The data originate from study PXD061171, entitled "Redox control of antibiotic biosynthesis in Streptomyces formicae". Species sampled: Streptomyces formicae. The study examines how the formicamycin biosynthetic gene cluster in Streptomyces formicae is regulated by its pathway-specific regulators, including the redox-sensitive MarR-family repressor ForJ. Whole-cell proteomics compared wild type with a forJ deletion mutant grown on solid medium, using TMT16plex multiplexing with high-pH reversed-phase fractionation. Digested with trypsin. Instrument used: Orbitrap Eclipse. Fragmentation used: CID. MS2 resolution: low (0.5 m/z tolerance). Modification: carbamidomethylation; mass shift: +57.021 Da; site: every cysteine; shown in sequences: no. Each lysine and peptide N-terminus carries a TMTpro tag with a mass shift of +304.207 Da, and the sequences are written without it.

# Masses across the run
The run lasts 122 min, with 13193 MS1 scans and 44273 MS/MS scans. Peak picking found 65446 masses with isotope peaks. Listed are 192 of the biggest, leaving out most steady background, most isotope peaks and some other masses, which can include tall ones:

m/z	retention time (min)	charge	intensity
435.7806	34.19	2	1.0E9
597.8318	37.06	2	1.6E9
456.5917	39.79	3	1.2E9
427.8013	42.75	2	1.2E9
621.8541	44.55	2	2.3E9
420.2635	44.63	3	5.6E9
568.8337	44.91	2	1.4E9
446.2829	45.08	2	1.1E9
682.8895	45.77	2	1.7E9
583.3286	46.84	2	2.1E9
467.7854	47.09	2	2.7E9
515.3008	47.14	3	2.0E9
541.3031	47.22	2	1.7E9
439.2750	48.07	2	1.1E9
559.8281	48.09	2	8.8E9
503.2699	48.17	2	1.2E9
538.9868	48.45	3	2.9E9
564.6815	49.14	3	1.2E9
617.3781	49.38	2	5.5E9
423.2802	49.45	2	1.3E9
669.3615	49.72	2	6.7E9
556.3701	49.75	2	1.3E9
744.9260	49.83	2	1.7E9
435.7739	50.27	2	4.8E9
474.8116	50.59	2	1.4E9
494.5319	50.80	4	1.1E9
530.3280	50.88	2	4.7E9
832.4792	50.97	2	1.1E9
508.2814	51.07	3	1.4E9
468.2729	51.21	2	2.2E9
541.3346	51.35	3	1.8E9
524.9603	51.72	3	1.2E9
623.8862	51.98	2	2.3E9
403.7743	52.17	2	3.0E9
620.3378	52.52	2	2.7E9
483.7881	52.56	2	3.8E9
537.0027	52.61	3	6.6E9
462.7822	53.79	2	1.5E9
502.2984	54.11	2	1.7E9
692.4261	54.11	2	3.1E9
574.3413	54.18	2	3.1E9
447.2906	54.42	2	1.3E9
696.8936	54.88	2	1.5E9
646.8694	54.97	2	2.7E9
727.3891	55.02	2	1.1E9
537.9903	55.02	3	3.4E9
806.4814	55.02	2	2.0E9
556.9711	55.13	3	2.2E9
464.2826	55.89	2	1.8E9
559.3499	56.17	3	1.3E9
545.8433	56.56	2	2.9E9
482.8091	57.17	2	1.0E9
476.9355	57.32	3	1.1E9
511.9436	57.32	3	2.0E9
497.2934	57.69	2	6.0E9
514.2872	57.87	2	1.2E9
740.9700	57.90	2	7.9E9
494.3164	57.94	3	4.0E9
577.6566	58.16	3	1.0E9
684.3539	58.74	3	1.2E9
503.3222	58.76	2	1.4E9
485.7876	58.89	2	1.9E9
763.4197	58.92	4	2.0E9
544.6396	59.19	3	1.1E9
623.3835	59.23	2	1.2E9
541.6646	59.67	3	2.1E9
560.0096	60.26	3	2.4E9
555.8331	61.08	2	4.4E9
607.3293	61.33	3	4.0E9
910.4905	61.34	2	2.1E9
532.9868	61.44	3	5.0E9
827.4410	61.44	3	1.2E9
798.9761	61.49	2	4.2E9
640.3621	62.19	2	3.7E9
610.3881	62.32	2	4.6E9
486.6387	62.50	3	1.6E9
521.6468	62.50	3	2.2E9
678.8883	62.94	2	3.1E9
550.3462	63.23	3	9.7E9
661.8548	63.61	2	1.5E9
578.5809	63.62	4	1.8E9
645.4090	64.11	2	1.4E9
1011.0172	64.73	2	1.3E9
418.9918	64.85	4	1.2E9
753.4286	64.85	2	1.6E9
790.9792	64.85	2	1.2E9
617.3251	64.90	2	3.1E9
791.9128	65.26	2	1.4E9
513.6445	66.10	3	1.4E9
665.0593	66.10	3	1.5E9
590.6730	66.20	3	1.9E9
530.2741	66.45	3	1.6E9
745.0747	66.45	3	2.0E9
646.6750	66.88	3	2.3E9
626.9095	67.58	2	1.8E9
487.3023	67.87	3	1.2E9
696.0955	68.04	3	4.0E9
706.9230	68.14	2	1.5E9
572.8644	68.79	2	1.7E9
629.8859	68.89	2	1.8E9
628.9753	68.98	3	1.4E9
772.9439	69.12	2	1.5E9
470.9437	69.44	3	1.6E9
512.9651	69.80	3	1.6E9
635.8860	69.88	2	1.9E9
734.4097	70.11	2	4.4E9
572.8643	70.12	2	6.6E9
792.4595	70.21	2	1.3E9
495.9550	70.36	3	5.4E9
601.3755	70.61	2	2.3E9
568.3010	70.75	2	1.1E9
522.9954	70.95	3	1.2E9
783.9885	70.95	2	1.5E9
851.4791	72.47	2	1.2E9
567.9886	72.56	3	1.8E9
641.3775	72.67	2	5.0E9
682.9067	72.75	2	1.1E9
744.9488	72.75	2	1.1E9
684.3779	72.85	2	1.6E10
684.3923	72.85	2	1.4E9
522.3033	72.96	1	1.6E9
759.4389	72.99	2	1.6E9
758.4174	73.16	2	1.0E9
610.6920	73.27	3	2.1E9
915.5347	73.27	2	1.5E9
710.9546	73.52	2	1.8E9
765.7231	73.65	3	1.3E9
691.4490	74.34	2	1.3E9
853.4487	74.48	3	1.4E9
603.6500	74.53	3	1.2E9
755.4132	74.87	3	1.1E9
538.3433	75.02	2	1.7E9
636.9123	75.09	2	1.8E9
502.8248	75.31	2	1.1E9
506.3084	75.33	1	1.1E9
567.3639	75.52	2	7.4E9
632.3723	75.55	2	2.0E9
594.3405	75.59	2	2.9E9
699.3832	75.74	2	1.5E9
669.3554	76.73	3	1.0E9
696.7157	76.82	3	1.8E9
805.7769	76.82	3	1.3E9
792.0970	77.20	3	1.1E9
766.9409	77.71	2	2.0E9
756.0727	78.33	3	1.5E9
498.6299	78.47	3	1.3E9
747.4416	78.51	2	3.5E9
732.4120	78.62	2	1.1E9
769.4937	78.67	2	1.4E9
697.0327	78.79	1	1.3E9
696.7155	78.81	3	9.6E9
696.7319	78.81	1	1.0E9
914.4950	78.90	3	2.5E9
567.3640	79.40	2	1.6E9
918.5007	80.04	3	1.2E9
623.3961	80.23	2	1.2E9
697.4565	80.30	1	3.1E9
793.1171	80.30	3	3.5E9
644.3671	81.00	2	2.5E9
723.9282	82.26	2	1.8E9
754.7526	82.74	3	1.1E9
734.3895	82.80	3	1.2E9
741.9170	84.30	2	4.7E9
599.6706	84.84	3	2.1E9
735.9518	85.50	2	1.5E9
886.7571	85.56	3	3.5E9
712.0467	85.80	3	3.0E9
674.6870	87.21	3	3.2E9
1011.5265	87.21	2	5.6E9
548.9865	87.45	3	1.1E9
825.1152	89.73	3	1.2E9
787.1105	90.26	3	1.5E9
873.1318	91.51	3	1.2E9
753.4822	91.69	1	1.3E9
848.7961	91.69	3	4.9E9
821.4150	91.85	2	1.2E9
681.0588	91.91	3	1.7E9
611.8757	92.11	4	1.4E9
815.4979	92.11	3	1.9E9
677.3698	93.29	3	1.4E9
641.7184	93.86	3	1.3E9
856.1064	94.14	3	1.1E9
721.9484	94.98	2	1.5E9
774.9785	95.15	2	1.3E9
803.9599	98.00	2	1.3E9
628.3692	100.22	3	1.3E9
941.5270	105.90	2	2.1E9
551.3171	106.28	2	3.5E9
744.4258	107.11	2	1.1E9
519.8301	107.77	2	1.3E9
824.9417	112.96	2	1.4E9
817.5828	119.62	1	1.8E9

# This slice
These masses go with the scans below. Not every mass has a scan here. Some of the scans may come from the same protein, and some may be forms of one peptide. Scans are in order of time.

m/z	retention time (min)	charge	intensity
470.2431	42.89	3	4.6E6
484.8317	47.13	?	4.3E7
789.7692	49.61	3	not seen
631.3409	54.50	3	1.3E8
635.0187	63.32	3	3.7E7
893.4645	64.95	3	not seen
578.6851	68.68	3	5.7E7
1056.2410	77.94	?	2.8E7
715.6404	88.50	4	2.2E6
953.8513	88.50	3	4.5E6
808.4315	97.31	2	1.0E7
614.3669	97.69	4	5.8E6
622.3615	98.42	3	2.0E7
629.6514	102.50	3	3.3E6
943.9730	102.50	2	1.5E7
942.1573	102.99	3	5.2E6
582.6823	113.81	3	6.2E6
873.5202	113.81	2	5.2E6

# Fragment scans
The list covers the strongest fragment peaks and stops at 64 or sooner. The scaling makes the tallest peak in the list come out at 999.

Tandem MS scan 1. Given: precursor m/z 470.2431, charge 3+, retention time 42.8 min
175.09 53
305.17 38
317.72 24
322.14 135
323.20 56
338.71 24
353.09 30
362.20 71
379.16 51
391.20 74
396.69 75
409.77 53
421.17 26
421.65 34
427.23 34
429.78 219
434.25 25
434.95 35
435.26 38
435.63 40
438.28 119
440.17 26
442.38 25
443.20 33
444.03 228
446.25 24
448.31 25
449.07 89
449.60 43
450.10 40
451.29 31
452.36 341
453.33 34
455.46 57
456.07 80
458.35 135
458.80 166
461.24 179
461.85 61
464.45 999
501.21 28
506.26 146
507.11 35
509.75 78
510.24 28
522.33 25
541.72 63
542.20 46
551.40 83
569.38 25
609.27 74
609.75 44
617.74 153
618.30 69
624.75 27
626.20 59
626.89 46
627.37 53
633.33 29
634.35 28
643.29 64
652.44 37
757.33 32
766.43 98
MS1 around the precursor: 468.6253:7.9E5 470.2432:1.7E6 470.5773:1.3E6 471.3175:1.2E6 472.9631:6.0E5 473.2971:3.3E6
Peptide: FVTNHDTDR
Assignment confidence: secure
Other possibilities: -
Protein: Alpha-amylase (KY5_2222, A0A291Q620)
Fragment annotation:
175.09 53 y1
305.17 38 ?
317.72 24 ?
322.14 135 y5^2+
323.20 56 ?
338.71 24 ?
353.09 30 ?
362.20 71 ?
379.16 51 y6^2+
391.20 74 y3
396.69 75 ?
409.77 53 ?
421.17 26 ?
421.65 34 ?
427.23 34 ?
429.78 219 y7^2+
434.25 25 ?
434.95 35 ?
435.26 38 ?
435.63 40 ?
438.28 119 ?
440.17 26 ?
442.38 25 ?
443.20 33 ?
444.03 228 ?
446.25 24 ?
448.31 25 ?
449.07 89 ?
449.60 43 ?
450.10 40 ?
451.29 31 ?
452.36 341 b5^2+ or b1
453.33 34 ?
455.46 57 ?
456.07 80 ?
458.35 135 ?
458.80 166 ?
461.24 179 ?
461.85 61 ?
464.45 999 precursor-H2O^3+
501.21 28 ?
506.26 146 y4
507.11 35 y4 iso1
509.75 78 ?
510.24 28 ?
522.33 25 ?
541.72 63 ?
542.20 46 ?
551.40 83 b2
569.38 25 ?
609.27 74 ?
609.75 44 ?
617.74 153 b8^2+
618.30 69 ?
624.75 27 ?
626.20 59 ?
626.89 46 ?
627.37 53 ?
633.33 29 ?
634.35 28 ?
643.29 64 y5
652.44 37 b3
757.33 32 y6
766.43 98 b4

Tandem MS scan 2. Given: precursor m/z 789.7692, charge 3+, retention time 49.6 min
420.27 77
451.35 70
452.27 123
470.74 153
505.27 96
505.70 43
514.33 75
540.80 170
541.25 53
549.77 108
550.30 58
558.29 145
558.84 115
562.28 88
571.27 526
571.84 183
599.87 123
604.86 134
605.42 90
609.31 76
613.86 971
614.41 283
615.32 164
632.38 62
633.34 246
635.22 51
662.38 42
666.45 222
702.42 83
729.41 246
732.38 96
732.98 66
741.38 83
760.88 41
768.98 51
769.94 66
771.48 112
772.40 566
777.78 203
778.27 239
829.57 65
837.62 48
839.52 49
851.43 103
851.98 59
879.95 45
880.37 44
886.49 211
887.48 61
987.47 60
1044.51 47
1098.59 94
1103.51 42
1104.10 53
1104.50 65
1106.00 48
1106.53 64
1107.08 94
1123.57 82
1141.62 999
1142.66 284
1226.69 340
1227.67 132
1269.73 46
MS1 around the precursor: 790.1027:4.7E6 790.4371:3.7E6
Peptide: AVINHTSAQPGTGYGGTK
Assignment confidence: secure
Other possibilities: -
Protein: Alpha-amylase (KY5_2222, A0A291Q620)
Fragment annotation:
420.27 77 b5^2+
451.35 70 y1
452.27 123 ?
470.74 153 b6^2+
505.27 96 ?
505.70 43 ?
514.33 75 ?
540.80 170 ?
541.25 53 ?
549.77 108 b8^2+
550.30 58 ?
558.29 145 ?
558.84 115 ?
562.28 88 ?
571.27 526 y9^2+
571.84 183 ?
599.87 123 ?
604.86 134 b9-H2O^2+
605.42 90 ?
609.31 76 y3
613.86 971 b9^2+
614.41 283 ?
615.32 164 ?
632.38 62 ?
633.34 246 ?
635.22 51 ?
662.38 42 ?
666.45 222 y4
702.42 83 b4
729.41 246 ?
732.38 96 b12-H2O^2+
732.98 66 ?
741.38 83 b12^2+
760.88 41 ?
768.98 51 ?
769.94 66 b13^2+
771.48 112 ?
772.40 566 ?
777.78 203 ?
778.27 239 ?
829.57 65 y5
837.62 48 ?
839.52 49 b5
851.43 103 b14^2+
851.98 59 ?
879.95 45 b15^2+
880.37 44 ?
886.49 211 y6
887.48 61 y6 iso1
987.47 60 y7
1044.51 47 y8
1098.59 94 b8
1103.51 42 ?
1104.10 53 ?
1104.50 65 ?
1106.00 48 ?
1106.53 64 ?
1107.08 94 ?
1123.57 82 ?
1141.62 999 y9
1142.66 284 y9 iso1
1226.69 340 b9
1227.67 132 b9 iso1
1269.73 46 y10

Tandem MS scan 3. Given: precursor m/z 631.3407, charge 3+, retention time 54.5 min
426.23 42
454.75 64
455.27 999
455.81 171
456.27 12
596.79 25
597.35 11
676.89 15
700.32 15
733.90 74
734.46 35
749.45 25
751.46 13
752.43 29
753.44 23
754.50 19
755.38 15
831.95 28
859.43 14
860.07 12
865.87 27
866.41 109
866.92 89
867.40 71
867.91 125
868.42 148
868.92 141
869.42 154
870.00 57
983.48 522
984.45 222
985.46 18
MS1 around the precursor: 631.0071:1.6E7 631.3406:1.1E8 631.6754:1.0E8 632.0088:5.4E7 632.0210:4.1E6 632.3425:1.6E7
Peptide: GKDPWCNPPGR
Assignment confidence: secure
Other possibilities: -
Protein: Glucanase (KY5_2990c, A0A291Q8X3)
Fragment annotation:
426.23 42 y4
454.75 64 ?
455.27 999 b3^2+
455.81 171 ?
456.27 12 ?
596.79 25 b5^2+
597.35 11 ?
676.89 15 ?
700.32 15 y6
733.90 74 b7^2+
734.46 35 ?
749.45 25 ?
751.46 13 ?
752.43 29 ?
753.44 23 ?
754.50 19 ?
755.38 15 ?
831.95 28 ?
859.43 14 ?
860.07 12 ?
865.87 27 ?
866.41 109 ?
866.92 89 ?
867.40 71 ?
867.91 125 ?
868.42 148 ?
868.92 141 ?
869.42 154 y7-NH3
870.00 57 ?
983.48 522 y8
984.45 222 y8 iso1
985.46 18 ?

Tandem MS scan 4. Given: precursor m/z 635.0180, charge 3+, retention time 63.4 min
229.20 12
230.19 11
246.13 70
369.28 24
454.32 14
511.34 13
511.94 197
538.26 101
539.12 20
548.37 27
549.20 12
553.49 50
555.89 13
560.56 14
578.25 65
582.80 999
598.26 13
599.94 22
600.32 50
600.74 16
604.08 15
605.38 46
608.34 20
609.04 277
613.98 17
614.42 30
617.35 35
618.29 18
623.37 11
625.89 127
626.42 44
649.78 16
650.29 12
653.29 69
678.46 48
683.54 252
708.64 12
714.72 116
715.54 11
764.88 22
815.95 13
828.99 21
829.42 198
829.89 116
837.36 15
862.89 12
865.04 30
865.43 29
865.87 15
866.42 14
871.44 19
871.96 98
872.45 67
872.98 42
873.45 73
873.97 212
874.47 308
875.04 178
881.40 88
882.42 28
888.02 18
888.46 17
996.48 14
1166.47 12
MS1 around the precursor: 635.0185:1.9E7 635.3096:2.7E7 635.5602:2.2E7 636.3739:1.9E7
Peptide: KGLDLDDYEAR
Assignment confidence: secure
Other possibilities: -
Protein: AB hydrolase-1 domain-containing protein (KY5_1468, A0A291Q4R1)
Fragment annotation:
229.20 12 ?
230.19 11 ?
246.13 70 y2
369.28 24 b1^2+
454.32 14 ?
511.34 13 ?
511.94 197 b4^2+
538.26 101 y4
539.12 20 y4 iso1
548.37 27 ?
549.20 12 ?
553.49 50 ?
555.89 13 ?
560.56 14 ?
578.25 65 ?
582.80 999 ?
598.26 13 ?
599.94 22 ?
600.32 50 ?
600.74 16 ?
604.08 15 ?
605.38 46 ?
608.34 20 ?
609.04 277 ?
613.98 17 ?
614.42 30 ?
617.35 35 ?
618.29 18 ?
623.37 11 ?
625.89 127 b6^2+
626.42 44 ?
649.78 16 ?
650.29 12 ?
653.29 69 y5
678.46 48 ?
683.54 252 b7^2+
708.64 12 ?
714.72 116 ?
715.54 11 ?
764.88 22 b8^2+
815.95 13 ?
828.99 21 ?
829.42 198 b9^2+
829.89 116 ?
837.36 15 ?
862.89 12 ?
865.04 30 b10^2+
865.43 29 ?
865.87 15 ?
866.42 14 ?
871.44 19 ?
871.96 98 ?
872.45 67 ?
872.98 42 ?
873.45 73 ?
873.97 212 ?
874.47 308 ?
875.04 178 ?
881.40 88 y7
882.42 28 y7 iso1
888.02 18 ?
888.46 17 ?
996.48 14 ?
1166.47 12 ?

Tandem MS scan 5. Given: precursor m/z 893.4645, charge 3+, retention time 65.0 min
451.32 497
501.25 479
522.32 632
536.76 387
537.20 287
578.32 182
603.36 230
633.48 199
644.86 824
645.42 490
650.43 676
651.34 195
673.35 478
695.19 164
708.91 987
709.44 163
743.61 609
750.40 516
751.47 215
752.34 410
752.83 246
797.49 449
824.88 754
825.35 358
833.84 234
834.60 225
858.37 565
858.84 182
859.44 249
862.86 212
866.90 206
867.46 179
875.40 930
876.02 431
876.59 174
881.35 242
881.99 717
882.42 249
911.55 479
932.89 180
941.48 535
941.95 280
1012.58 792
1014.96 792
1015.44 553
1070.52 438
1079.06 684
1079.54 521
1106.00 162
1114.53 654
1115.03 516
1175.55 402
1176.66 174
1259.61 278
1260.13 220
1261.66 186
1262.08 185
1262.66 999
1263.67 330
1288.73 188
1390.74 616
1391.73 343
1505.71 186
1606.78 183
Peptide: GAVAFHNATDGASYTNFQAK
Assignment confidence: secure
Other possibilities: -
Protein: Alpha-amylase (KY5_2222, A0A291Q620)
Fragment annotation:
451.32 497 y1
501.25 479 b7^2+
522.32 632 y2
536.76 387 b8^2+
537.20 287 ?
578.32 182 ?
603.36 230 b4
633.48 199 y3-NH3
644.86 824 b10^2+
645.42 490 ?
650.43 676 y3
651.34 195 y3 iso1
673.35 478 b11^2+
695.19 164 ?
708.91 987 b12^2+
709.44 163 ?
743.61 609 ?
750.40 516 b5
751.47 215 b5 iso1
752.34 410 b13^2+
752.83 246 ?
797.49 449 y4
824.88 754 ?
825.35 358 ?
833.84 234 b14^2+
834.60 225 ?
858.37 565 ?
858.84 182 ?
859.44 249 ?
862.86 212 ?
866.90 206 ?
867.46 179 ?
875.40 930 ?
876.02 431 ?
876.59 174 ?
881.35 242 ?
881.99 717 ?
882.42 249 ?
911.55 479 y5
932.89 180 ?
941.48 535 b16^2+
941.95 280 ?
1012.58 792 y6
1014.96 792 b17^2+
1015.44 553 ?
1070.52 438 ?
1079.06 684 b18^2+
1079.54 521 ?
1106.00 162 b19-NH3^2+ or b19-H2O^2+
1114.53 654 b19^2+
1115.03 516 ?
1175.55 402 y7
1176.66 174 y7 iso1
1259.61 278 ?
1260.13 220 ?
1261.66 186 ?
1262.08 185 ?
1262.66 999 y8
1263.67 330 y8 iso1
1288.73 188 b10
1390.74 616 y10
1391.73 343 y10 iso1
1505.71 186 y11
1606.78 183 y12

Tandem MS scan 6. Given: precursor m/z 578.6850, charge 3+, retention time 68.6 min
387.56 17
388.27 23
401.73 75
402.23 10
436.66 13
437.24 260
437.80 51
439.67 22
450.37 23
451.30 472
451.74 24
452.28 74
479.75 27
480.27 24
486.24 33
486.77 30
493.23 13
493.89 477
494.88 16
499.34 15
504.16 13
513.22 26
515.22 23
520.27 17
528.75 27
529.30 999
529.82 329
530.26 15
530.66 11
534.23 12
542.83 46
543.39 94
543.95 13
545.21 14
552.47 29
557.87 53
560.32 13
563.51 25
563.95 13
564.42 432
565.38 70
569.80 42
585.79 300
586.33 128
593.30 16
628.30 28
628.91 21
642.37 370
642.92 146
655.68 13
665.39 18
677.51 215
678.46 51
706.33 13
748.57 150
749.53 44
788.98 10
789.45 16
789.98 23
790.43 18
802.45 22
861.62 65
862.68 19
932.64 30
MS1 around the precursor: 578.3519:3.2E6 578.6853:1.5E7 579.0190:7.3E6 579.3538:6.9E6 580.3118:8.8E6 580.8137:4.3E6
Peptide: TGDSHALALLK
Assignment confidence: secure
Other possibilities: -
Protein: AB hydrolase-1 domain-containing protein (KY5_1468, A0A291Q4R1)
Fragment annotation:
387.56 17 ?
388.27 23 ?
401.73 75 b5^2+
402.23 10 ?
436.66 13 ?
437.24 260 b6^2+
437.80 51 ?
439.67 22 ?
450.37 23 ?
451.30 472 y1
451.74 24 ?
452.28 74 ?
479.75 27 ?
480.27 24 ?
486.24 33 ?
486.77 30 ?
493.23 13 ?
493.89 477 b7^2+
494.88 16 ?
499.34 15 ?
504.16 13 ?
513.22 26 ?
515.22 23 ?
520.27 17 ?
528.75 27 ?
529.30 999 b8^2+
529.82 329 ?
530.26 15 ?
530.66 11 ?
534.23 12 ?
542.83 46 ?
543.39 94 ?
543.95 13 ?
545.21 14 ?
552.47 29 ?
557.87 53 ?
560.32 13 ?
563.51 25 ?
563.95 13 ?
564.42 432 y2
565.38 70 y2 iso1
569.80 42 ?
585.79 300 b9^2+
586.33 128 ?
593.30 16 ?
628.30 28 ?
628.91 21 ?
642.37 370 b10^2+
642.92 146 ?
655.68 13 ?
665.39 18 ?
677.51 215 y3
678.46 51 y3 iso1
706.33 13 ?
748.57 150 y4
749.53 44 y4 iso1
788.98 10 ?
789.45 16 ?
789.98 23 ?
790.43 18 ?
802.45 22 b5
861.62 65 y5
862.68 19 y5 iso1
932.64 30 y6

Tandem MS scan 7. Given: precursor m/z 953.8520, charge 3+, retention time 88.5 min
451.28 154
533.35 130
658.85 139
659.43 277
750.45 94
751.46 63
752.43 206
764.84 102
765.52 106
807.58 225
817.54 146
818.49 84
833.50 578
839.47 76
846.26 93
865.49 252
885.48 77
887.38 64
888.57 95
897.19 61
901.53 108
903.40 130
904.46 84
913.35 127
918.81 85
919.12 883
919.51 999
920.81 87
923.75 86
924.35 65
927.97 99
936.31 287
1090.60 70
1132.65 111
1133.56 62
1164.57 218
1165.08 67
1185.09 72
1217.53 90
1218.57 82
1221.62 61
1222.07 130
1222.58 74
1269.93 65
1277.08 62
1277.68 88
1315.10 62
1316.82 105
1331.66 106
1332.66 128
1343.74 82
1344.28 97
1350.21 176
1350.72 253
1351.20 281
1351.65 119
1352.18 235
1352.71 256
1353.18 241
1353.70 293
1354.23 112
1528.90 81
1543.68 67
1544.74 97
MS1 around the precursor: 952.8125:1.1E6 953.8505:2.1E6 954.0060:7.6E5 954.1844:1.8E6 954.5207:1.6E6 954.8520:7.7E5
Peptide: LDAGNAGWQNPDALWEPLKR
Assignment confidence: probable
Other possibilities: -
Protein: Glucanase (KY5_2990c, A0A291Q8X3)
Fragment annotation:
451.28 154 ?
533.35 130 b2
658.85 139 y8^2+
659.43 277 ?
750.45 94 ?
751.46 63 ?
752.43 206 ?
764.84 102 y10^2+
765.52 106 ?
807.58 225 ?
817.54 146 y4
818.49 84 y4 iso1
833.50 578 ?
839.47 76 ?
846.26 93 b6
865.49 252 ?
885.48 77 b7-H2O
887.38 64 ?
888.57 95 ?
897.19 61 ?
901.53 108 ?
903.40 130 b7
904.46 84 b7 iso1
913.35 127 ?
918.81 85 ?
919.12 883 ?
919.51 999 ?
920.81 87 ?
923.75 86 ?
924.35 65 ?
927.97 99 ?
936.31 287 ?
1090.60 70 ?
1132.65 111 y6
1133.56 62 y6 iso1
1164.57 218 y18^2+
1165.08 67 ?
1185.09 72 ?
1217.53 90 b9
1218.57 82 b9 iso1
1221.62 61 ?
1222.07 130 y19^2+
1222.58 74 ?
1269.93 65 ?
1277.08 62 ?
1277.68 88 ?
1315.10 62 ?
1316.82 105 y8
1331.66 106 b10
1332.66 128 ?
1343.74 82 ?
1344.28 97 ?
1350.21 176 ?
1350.72 253 ?
1351.20 281 ?
1351.65 119 ?
1352.18 235 ?
1352.71 256 ?
1353.18 241 ?
1353.70 293 ?
1354.23 112 ?
1528.90 81 y10
1543.68 67 b12
1544.74 97 ?

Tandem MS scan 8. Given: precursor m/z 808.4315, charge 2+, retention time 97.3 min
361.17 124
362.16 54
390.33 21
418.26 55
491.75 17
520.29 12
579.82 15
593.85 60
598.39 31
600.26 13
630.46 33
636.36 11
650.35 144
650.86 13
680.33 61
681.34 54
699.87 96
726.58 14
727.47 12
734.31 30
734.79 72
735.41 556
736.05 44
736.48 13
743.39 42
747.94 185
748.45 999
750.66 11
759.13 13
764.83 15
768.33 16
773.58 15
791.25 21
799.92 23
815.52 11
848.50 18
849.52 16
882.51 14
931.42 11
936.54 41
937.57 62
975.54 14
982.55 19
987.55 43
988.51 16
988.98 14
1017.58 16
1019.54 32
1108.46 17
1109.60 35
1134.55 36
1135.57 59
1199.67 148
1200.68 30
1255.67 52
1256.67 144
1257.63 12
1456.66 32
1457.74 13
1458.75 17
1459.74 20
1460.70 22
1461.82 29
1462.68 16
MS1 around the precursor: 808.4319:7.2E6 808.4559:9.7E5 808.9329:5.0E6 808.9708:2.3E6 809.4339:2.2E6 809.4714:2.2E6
Peptide: unknown

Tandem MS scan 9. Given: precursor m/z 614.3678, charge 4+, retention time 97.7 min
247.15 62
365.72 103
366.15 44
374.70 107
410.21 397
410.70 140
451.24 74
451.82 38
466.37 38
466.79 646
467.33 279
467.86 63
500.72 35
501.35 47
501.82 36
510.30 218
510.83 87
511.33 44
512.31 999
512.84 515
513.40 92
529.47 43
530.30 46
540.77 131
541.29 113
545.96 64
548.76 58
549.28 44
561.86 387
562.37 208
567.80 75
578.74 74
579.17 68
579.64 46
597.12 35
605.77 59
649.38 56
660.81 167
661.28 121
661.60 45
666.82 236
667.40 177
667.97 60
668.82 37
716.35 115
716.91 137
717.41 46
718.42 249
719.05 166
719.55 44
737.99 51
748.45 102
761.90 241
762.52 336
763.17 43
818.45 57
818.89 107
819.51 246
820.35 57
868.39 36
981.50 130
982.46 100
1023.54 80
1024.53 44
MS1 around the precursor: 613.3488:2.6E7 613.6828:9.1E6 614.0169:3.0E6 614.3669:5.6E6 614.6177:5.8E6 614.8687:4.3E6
Peptide: no confident match

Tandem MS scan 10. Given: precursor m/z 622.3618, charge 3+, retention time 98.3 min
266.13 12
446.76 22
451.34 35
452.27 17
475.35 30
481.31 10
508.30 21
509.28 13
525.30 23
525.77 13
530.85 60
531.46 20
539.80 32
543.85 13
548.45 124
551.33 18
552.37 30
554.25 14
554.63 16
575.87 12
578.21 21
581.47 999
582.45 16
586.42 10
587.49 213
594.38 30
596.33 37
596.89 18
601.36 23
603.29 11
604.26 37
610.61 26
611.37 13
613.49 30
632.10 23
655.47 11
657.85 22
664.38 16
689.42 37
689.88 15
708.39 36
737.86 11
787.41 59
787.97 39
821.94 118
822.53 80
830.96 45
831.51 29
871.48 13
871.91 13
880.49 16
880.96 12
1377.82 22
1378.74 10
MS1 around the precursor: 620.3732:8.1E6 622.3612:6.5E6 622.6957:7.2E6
Peptide: not identified

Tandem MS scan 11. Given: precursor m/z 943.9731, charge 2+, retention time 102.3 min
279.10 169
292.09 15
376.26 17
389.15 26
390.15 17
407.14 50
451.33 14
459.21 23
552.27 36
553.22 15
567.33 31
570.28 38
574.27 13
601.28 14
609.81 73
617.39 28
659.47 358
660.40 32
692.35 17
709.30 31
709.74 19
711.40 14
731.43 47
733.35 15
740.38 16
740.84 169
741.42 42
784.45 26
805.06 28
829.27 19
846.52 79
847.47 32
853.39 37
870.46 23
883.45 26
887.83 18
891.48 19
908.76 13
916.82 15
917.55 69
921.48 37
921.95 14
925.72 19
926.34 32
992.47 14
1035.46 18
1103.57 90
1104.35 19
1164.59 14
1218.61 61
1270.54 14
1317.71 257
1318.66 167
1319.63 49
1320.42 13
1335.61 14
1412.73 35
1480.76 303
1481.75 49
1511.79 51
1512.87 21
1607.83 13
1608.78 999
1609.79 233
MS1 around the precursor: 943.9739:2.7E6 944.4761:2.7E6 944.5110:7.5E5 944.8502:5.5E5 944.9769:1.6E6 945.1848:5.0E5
Peptide: AAGLNWWDVYQPY
Assignment confidence: secure
Other possibilities: -
Protein: Alpha-amylase (KY5_2222, A0A291Q620)
Fragment annotation:
279.10 169 y2
292.09 15 ?
376.26 17 b1
389.15 26 y3-H2O
390.15 17 ?
407.14 50 y3
451.33 14 ?
459.21 23 ?
552.27 36 y4-H2O
553.22 15 ?
567.33 31 ?
570.28 38 y4
574.27 13 ?
601.28 14 ?
609.81 73 ?
617.39 28 b4
659.47 358 ?
660.40 32 ?
692.35 17 ?
709.30 31 ?
709.74 19 ?
711.40 14 ?
731.43 47 b5
733.35 15 ?
740.38 16 ?
740.84 169 ?
741.42 42 ?
784.45 26 y6
805.06 28 ?
829.27 19 ?
846.52 79 ?
847.47 32 ?
853.39 37 ?
870.46 23 ?
883.45 26 ?
887.83 18 ?
891.48 19 ?
908.76 13 ?
916.82 15 ?
917.55 69 b6
921.48 37 ?
921.95 14 ?
925.72 19 ?
926.34 32 ?
992.47 14 ?
1035.46 18 ?
1103.57 90 b7
1104.35 19 ?
1164.59 14 ?
1218.61 61 b8
1270.54 14 ?
1317.71 257 b9
1318.66 167 b9 iso1
1319.63 49 ?
1320.42 13 ?
1335.61 14 ?
1412.73 35 ?
1480.76 303 b10
1481.75 49 b10 iso1
1511.79 51 y12
1512.87 21 y12 iso1
1607.83 13 ?
1608.78 999 b11
1609.79 233 b11 iso1

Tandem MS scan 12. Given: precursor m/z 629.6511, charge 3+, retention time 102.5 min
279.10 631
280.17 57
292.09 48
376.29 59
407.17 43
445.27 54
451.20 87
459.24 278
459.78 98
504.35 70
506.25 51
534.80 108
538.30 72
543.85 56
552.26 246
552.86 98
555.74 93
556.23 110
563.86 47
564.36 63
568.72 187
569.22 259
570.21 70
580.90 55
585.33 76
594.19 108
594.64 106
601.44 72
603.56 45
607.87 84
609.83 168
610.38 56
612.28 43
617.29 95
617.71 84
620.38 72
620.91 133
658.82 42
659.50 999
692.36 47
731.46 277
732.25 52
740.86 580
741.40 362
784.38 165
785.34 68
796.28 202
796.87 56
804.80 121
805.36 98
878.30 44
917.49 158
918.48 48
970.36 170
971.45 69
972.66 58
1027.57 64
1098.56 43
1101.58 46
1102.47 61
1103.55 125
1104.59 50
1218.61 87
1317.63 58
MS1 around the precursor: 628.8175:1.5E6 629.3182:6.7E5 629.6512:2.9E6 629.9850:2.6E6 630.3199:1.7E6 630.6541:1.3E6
Same neutral mass as scan 11, in a different charge state and at about the same time. Recurring here: scan 11's b5, b6, b7, b8, b9, y2, y3 and y6.
Peptide: AAGLNWWDVYQPY
Assignment confidence: secure
Other possibilities: -
Protein: Alpha-amylase (KY5_2222, A0A291Q620)
Fragment annotation:
279.10 631 y2
280.17 57 ?
292.09 48 ?
376.29 59 b1
407.17 43 y3
445.27 54 ?
451.20 87 ?
459.24 278 b6^2+
459.78 98 ?
504.35 70 b3
506.25 51 ?
534.80 108 ?
538.30 72 ?
543.85 56 ?
552.26 246 b7^2+ or y4-H2O
552.86 98 ?
555.74 93 ?
556.23 110 ?
563.86 47 ?
564.36 63 ?
568.72 187 ?
569.22 259 ?
570.21 70 ?
580.90 55 ?
585.33 76 ?
594.19 108 ?
594.64 106 ?
601.44 72 ?
603.56 45 ?
607.87 84 ?
609.83 168 b8^2+
610.38 56 ?
612.28 43 ?
617.29 95 b4
617.71 84 ?
620.38 72 ?
620.91 133 ?
658.82 42 ?
659.50 999 b9^2+
692.36 47 ?
731.46 277 b5
732.25 52 ?
740.86 580 b10^2+
741.40 362 ?
784.38 165 y6
785.34 68 y6 iso1
796.28 202 ?
796.87 56 ?
804.80 121 b11^2+
805.36 98 ?
878.30 44 ?
917.49 158 b6
918.48 48 b6 iso1
970.36 170 y7
971.45 69 y7 iso1
972.66 58 ?
1027.57 64 ?
1098.56 43 ?
1101.58 46 ?
1102.47 61 ?
1103.55 125 b7
1104.59 50 b7 iso1
1218.61 87 b8
1317.63 58 b9

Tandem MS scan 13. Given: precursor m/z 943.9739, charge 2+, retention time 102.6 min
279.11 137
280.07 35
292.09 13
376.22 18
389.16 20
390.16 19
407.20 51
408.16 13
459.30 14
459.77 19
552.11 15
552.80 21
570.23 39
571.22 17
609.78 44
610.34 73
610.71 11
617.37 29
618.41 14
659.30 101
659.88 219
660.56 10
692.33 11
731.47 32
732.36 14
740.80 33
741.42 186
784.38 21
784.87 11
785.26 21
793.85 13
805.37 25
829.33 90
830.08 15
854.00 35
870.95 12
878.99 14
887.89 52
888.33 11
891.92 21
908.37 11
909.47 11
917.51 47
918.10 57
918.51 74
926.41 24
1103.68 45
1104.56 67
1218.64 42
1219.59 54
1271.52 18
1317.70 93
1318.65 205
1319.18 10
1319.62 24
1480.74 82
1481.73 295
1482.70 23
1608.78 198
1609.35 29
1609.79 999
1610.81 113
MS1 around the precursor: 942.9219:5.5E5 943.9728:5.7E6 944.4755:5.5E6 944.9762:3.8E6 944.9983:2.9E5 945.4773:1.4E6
Same precursor as scan 11 and at about the same time. The peaks in common include scan 11's b8, b9, b10, b11, y2, y3, y4 and y6.
Peptide: AAGLNWWDVYQPY
Assignment confidence: secure
Other possibilities: -
Protein: Alpha-amylase (KY5_2222, A0A291Q620)
Fragment annotation:
279.11 137 y2
280.07 35 ?
292.09 13 ?
376.22 18 b1
389.16 20 y3-H2O
390.16 19 ?
407.20 51 y3
408.16 13 y3 iso1
459.30 14 ?
459.77 19 ?
552.11 15 ?
552.80 21 ?
570.23 39 y4
571.22 17 y4 iso1
609.78 44 ?
610.34 73 ?
610.71 11 ?
617.37 29 b4
618.41 14 b4 iso1
659.30 101 ?
659.88 219 ?
660.56 10 ?
692.33 11 ?
731.47 32 b5
732.36 14 b5 iso1
740.80 33 ?
741.42 186 ?
784.38 21 y6
784.87 11 ?
785.26 21 ?
793.85 13 ?
805.37 25 ?
829.33 90 ?
830.08 15 ?
854.00 35 ?
870.95 12 ?
878.99 14 ?
887.89 52 ?
888.33 11 ?
891.92 21 ?
908.37 11 ?
909.47 11 ?
917.51 47 b6
918.10 57 ?
918.51 74 ?
926.41 24 ?
1103.68 45 b7
1104.56 67 ?
1218.64 42 b8
1219.59 54 ?
1271.52 18 ?
1317.70 93 b9
1318.65 205 ?
1319.18 10 ?
1319.62 24 ?
1480.74 82 b10
1481.73 295 ?
1482.70 23 ?
1608.78 198 b11
1609.35 29 ?
1609.79 999 ?
1610.81 113 ?

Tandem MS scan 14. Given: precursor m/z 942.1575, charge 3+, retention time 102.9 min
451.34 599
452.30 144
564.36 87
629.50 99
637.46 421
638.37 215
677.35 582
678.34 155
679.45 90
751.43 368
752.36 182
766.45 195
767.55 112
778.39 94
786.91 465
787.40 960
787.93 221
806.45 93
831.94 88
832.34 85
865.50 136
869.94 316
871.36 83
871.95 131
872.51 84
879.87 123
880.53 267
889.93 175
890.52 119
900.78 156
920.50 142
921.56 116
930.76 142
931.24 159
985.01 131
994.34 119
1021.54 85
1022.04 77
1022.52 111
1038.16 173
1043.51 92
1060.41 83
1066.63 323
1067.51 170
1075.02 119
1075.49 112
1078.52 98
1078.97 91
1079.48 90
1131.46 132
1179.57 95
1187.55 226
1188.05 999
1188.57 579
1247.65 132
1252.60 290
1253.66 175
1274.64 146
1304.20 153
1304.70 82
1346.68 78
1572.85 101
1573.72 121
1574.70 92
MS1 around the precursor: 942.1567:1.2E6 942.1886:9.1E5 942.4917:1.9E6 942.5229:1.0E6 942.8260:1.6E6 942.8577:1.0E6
Peptide: DTGVPNGDTIANLWEWNWK
Assignment confidence: secure
Other possibilities: -
Protein: Alpha-amylase (KY5_2222, A0A291Q620)
Fragment annotation:
451.34 599 y1
452.30 144 y1 iso1
564.36 87 ?
629.50 99 ?
637.46 421 y2
638.37 215 y2 iso1
677.35 582 b4
678.34 155 b4 iso1
679.45 90 ?
751.43 368 y3
752.36 182 y3 iso1
766.45 195 ?
767.55 112 ?
778.39 94 ?
786.91 465 ?
787.40 960 b13^2+
787.93 221 ?
806.45 93 ?
831.94 88 ?
832.34 85 y10^2+
865.50 136 ?
869.94 316 ?
871.36 83 ?
871.95 131 ?
872.51 84 ?
879.87 123 b14^2+
880.53 267 ?
889.93 175 ?
890.52 119 ?
900.78 156 ?
920.50 142 y4-NH3
921.56 116 ?
930.76 142 ?
931.24 159 ?
985.01 131 ?
994.34 119 ?
1021.54 85 ?
1022.04 77 ?
1022.52 111 ?
1038.16 173 ?
1043.51 92 b8-NH3
1060.41 83 b8
1066.63 323 y5
1067.51 170 y5 iso1
1075.02 119 y15^2+
1075.49 112 ?
1078.52 98 ?
1078.97 91 ?
1079.48 90 ?
1131.46 132 ?
1179.57 95 ?
1187.55 226 ?
1188.05 999 b18^2+
1188.57 579 ?
1247.65 132 ?
1252.60 290 y6
1253.66 175 y6 iso1
1274.64 146 b10
1304.20 153 ?
1304.70 82 ?
1346.68 78 ?
1572.85 101 b13
1573.72 121 b13 iso1
1574.70 92 ?

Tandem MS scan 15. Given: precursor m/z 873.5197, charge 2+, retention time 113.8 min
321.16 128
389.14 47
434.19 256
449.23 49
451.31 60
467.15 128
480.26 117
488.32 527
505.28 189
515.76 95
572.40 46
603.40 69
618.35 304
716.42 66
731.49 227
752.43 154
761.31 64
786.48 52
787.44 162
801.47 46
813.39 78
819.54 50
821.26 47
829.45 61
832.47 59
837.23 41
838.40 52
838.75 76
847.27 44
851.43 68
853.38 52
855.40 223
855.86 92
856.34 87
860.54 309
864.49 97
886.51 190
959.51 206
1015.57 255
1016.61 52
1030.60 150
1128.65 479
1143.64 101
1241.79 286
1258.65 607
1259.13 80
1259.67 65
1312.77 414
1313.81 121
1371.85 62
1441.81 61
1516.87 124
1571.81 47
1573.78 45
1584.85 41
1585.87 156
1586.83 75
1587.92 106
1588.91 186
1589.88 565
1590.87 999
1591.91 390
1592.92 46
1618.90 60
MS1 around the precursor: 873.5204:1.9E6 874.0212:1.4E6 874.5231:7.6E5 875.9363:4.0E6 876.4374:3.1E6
Peptide: EAILEVAIDLVTR
Assignment confidence: secure
Other possibilities: -
Protein: Transcriptional regulator, TetR family (KY5_4496c, A0A291QDF3)
Fragment annotation:
321.16 128 ?
389.14 47 ?
434.19 256 b1
449.23 49 ?
451.31 60 ?
467.15 128 ?
480.26 117 ?
488.32 527 y4
505.28 189 b2
515.76 95 ?
572.40 46 ?
603.40 69 y5
618.35 304 b3
716.42 66 y6
731.49 227 b4
752.43 154 ?
761.31 64 ?
786.48 52 ?
787.44 162 y7
801.47 46 ?
813.39 78 ?
819.54 50 ?
821.26 47 ?
829.45 61 ?
832.47 59 a5
837.23 41 ?
838.40 52 ?
838.75 76 ?
847.27 44 ?
851.43 68 ?
853.38 52 ?
855.40 223 ?
855.86 92 ?
856.34 87 ?
860.54 309 b5
864.49 97 precursor-H2O^2+
886.51 190 y8
959.51 206 b6
1015.57 255 y9
1016.61 52 y9 iso1
1030.60 150 b7
1128.65 479 y10
1143.64 101 b8
1241.79 286 y11
1258.65 607 b9
1259.13 80 ?
1259.67 65 ?
1312.77 414 y12
1313.81 121 y12 iso1
1371.85 62 b10
1441.81 61 ?
1516.87 124 ?
1571.81 47 b12
1573.78 45 ?
1584.85 41 ?
1585.87 156 ?
1586.83 75 ?
1587.92 106 ?
1588.91 186 ?
1589.88 565 ?
1590.87 999 ?
1591.91 390 ?
1592.92 46 ?
1618.90 60 ?

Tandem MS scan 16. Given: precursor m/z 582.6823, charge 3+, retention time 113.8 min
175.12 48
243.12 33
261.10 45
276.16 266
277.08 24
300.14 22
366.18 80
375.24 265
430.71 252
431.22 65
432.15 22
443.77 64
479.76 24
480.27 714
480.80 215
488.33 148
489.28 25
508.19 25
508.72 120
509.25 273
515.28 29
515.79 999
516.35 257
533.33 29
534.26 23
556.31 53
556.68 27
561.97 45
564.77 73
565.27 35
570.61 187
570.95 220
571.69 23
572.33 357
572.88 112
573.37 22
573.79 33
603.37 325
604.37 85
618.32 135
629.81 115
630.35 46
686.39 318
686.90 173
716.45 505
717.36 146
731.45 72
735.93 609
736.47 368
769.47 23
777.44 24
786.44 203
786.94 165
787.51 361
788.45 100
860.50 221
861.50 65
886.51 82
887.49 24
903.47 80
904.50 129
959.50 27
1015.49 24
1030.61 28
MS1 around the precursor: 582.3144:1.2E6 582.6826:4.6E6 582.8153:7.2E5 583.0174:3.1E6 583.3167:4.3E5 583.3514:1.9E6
The same neutral mass as scan 15, in a different charge state and at about the same time. Shared peaks include scan 15's b6, b7, y4, y5, y6, y7, y8 and y9.
Peptide: EAILEVAIDLVTR
Assignment confidence: secure
Other possibilities: -
Protein: Transcriptional regulator, TetR family (KY5_4496c, A0A291QDF3)
Fragment annotation:
175.12 48 y1
243.12 33 ?
261.10 45 ?
276.16 266 y2
277.08 24 ?
300.14 22 ?
366.18 80 ?
375.24 265 y3
430.71 252 ?
431.22 65 ?
432.15 22 ?
443.77 64 y8^2+
479.76 24 ?
480.27 714 b6^2+
480.80 215 ?
488.33 148 y4
489.28 25 y4 iso1
508.19 25 ?
508.72 120 y9^2+
509.25 273 ?
515.28 29 ?
515.79 999 b7^2+
516.35 257 ?
533.33 29 ?
534.26 23 ?
556.31 53 ?
556.68 27 ?
561.97 45 ?
564.77 73 y10^2+
565.27 35 ?
570.61 187 ?
570.95 220 ?
571.69 23 ?
572.33 357 b8^2+
572.88 112 ?
573.37 22 ?
573.79 33 ?
603.37 325 y5
604.37 85 y5 iso1
618.32 135 b3
629.81 115 b9^2+
630.35 46 ?
686.39 318 b10^2+
686.90 173 ?
716.45 505 y6
717.36 146 y6 iso1
731.45 72 b4
735.93 609 b11^2+
736.47 368 ?
769.47 23 y7-H2O
777.44 24 b12-H2O^2+
786.44 203 b12^2+
786.94 165 ?
787.51 361 y7
788.45 100 y7 iso1
860.50 221 b5
861.50 65 b5 iso1
886.51 82 y8
887.49 24 y8 iso1
903.47 80 ?
904.50 129 ?
959.50 27 b6
1015.49 24 y9
1030.61 28 b7

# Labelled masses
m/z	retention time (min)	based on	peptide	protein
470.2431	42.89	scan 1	FVTNHDTDR	Alpha-amylase (A0A291Q620)
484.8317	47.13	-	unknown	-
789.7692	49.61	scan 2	AVINHTSAQPGTGYGGTK	Alpha-amylase (A0A291Q620)
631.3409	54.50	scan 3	GKDPWCNPPGR	Glucanase (A0A291Q8X3)
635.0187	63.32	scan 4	KGLDLDDYEAR	AB hydrolase-1 domain-containing protein (A0A291Q4R1)
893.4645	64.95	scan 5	GAVAFHNATDGASYTNFQAK	Alpha-amylase (A0A291Q620)
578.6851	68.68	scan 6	TGDSHALALLK	AB hydrolase-1 domain-containing protein (A0A291Q4R1)
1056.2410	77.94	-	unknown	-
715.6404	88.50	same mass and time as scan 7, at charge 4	LDAGNAGWQNPDALWEPLKR	Glucanase (A0A291Q8X3)
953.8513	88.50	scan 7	LDAGNAGWQNPDALWEPLKR	Glucanase (A0A291Q8X3)
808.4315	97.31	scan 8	unknown	-
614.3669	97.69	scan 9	unknown	-
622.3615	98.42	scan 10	unknown	-
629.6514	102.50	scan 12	AAGLNWWDVYQPY	Alpha-amylase (A0A291Q620)
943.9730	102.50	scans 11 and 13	AAGLNWWDVYQPY	Alpha-amylase (A0A291Q620)
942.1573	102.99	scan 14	DTGVPNGDTIANLWEWNWK	Alpha-amylase (A0A291Q620)
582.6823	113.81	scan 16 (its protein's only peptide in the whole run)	EAILEVAIDLVTR	Transcriptional regulator, TetR family (A0A291QDF3) (rests on one peptide)
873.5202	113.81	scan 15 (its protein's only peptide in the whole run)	EAILEVAIDLVTR	Transcriptional regulator, TetR family (A0A291QDF3) (rests on one peptide)

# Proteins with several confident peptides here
- Scans 1, 2, 5, 11, 12, 13 and 14: 5 peptides of Alpha-amylase (KY5_2222, A0A291Q620). These scans cover residues 41-59, 88-100, 132-149, 313-321 and 391-410 of its 479 residues.
- Scans 3 and 7: 2 peptides of Glucanase (KY5_2990c, A0A291Q8X3). These scans cover residues 208-227 and 280-290 of its 343 residues.
- Scans 4 and 6: 2 peptides of AB hydrolase-1 domain-containing protein (KY5_1468, A0A291Q4R1). These scans cover residues 115-125 and 215-225 of its 331 residues.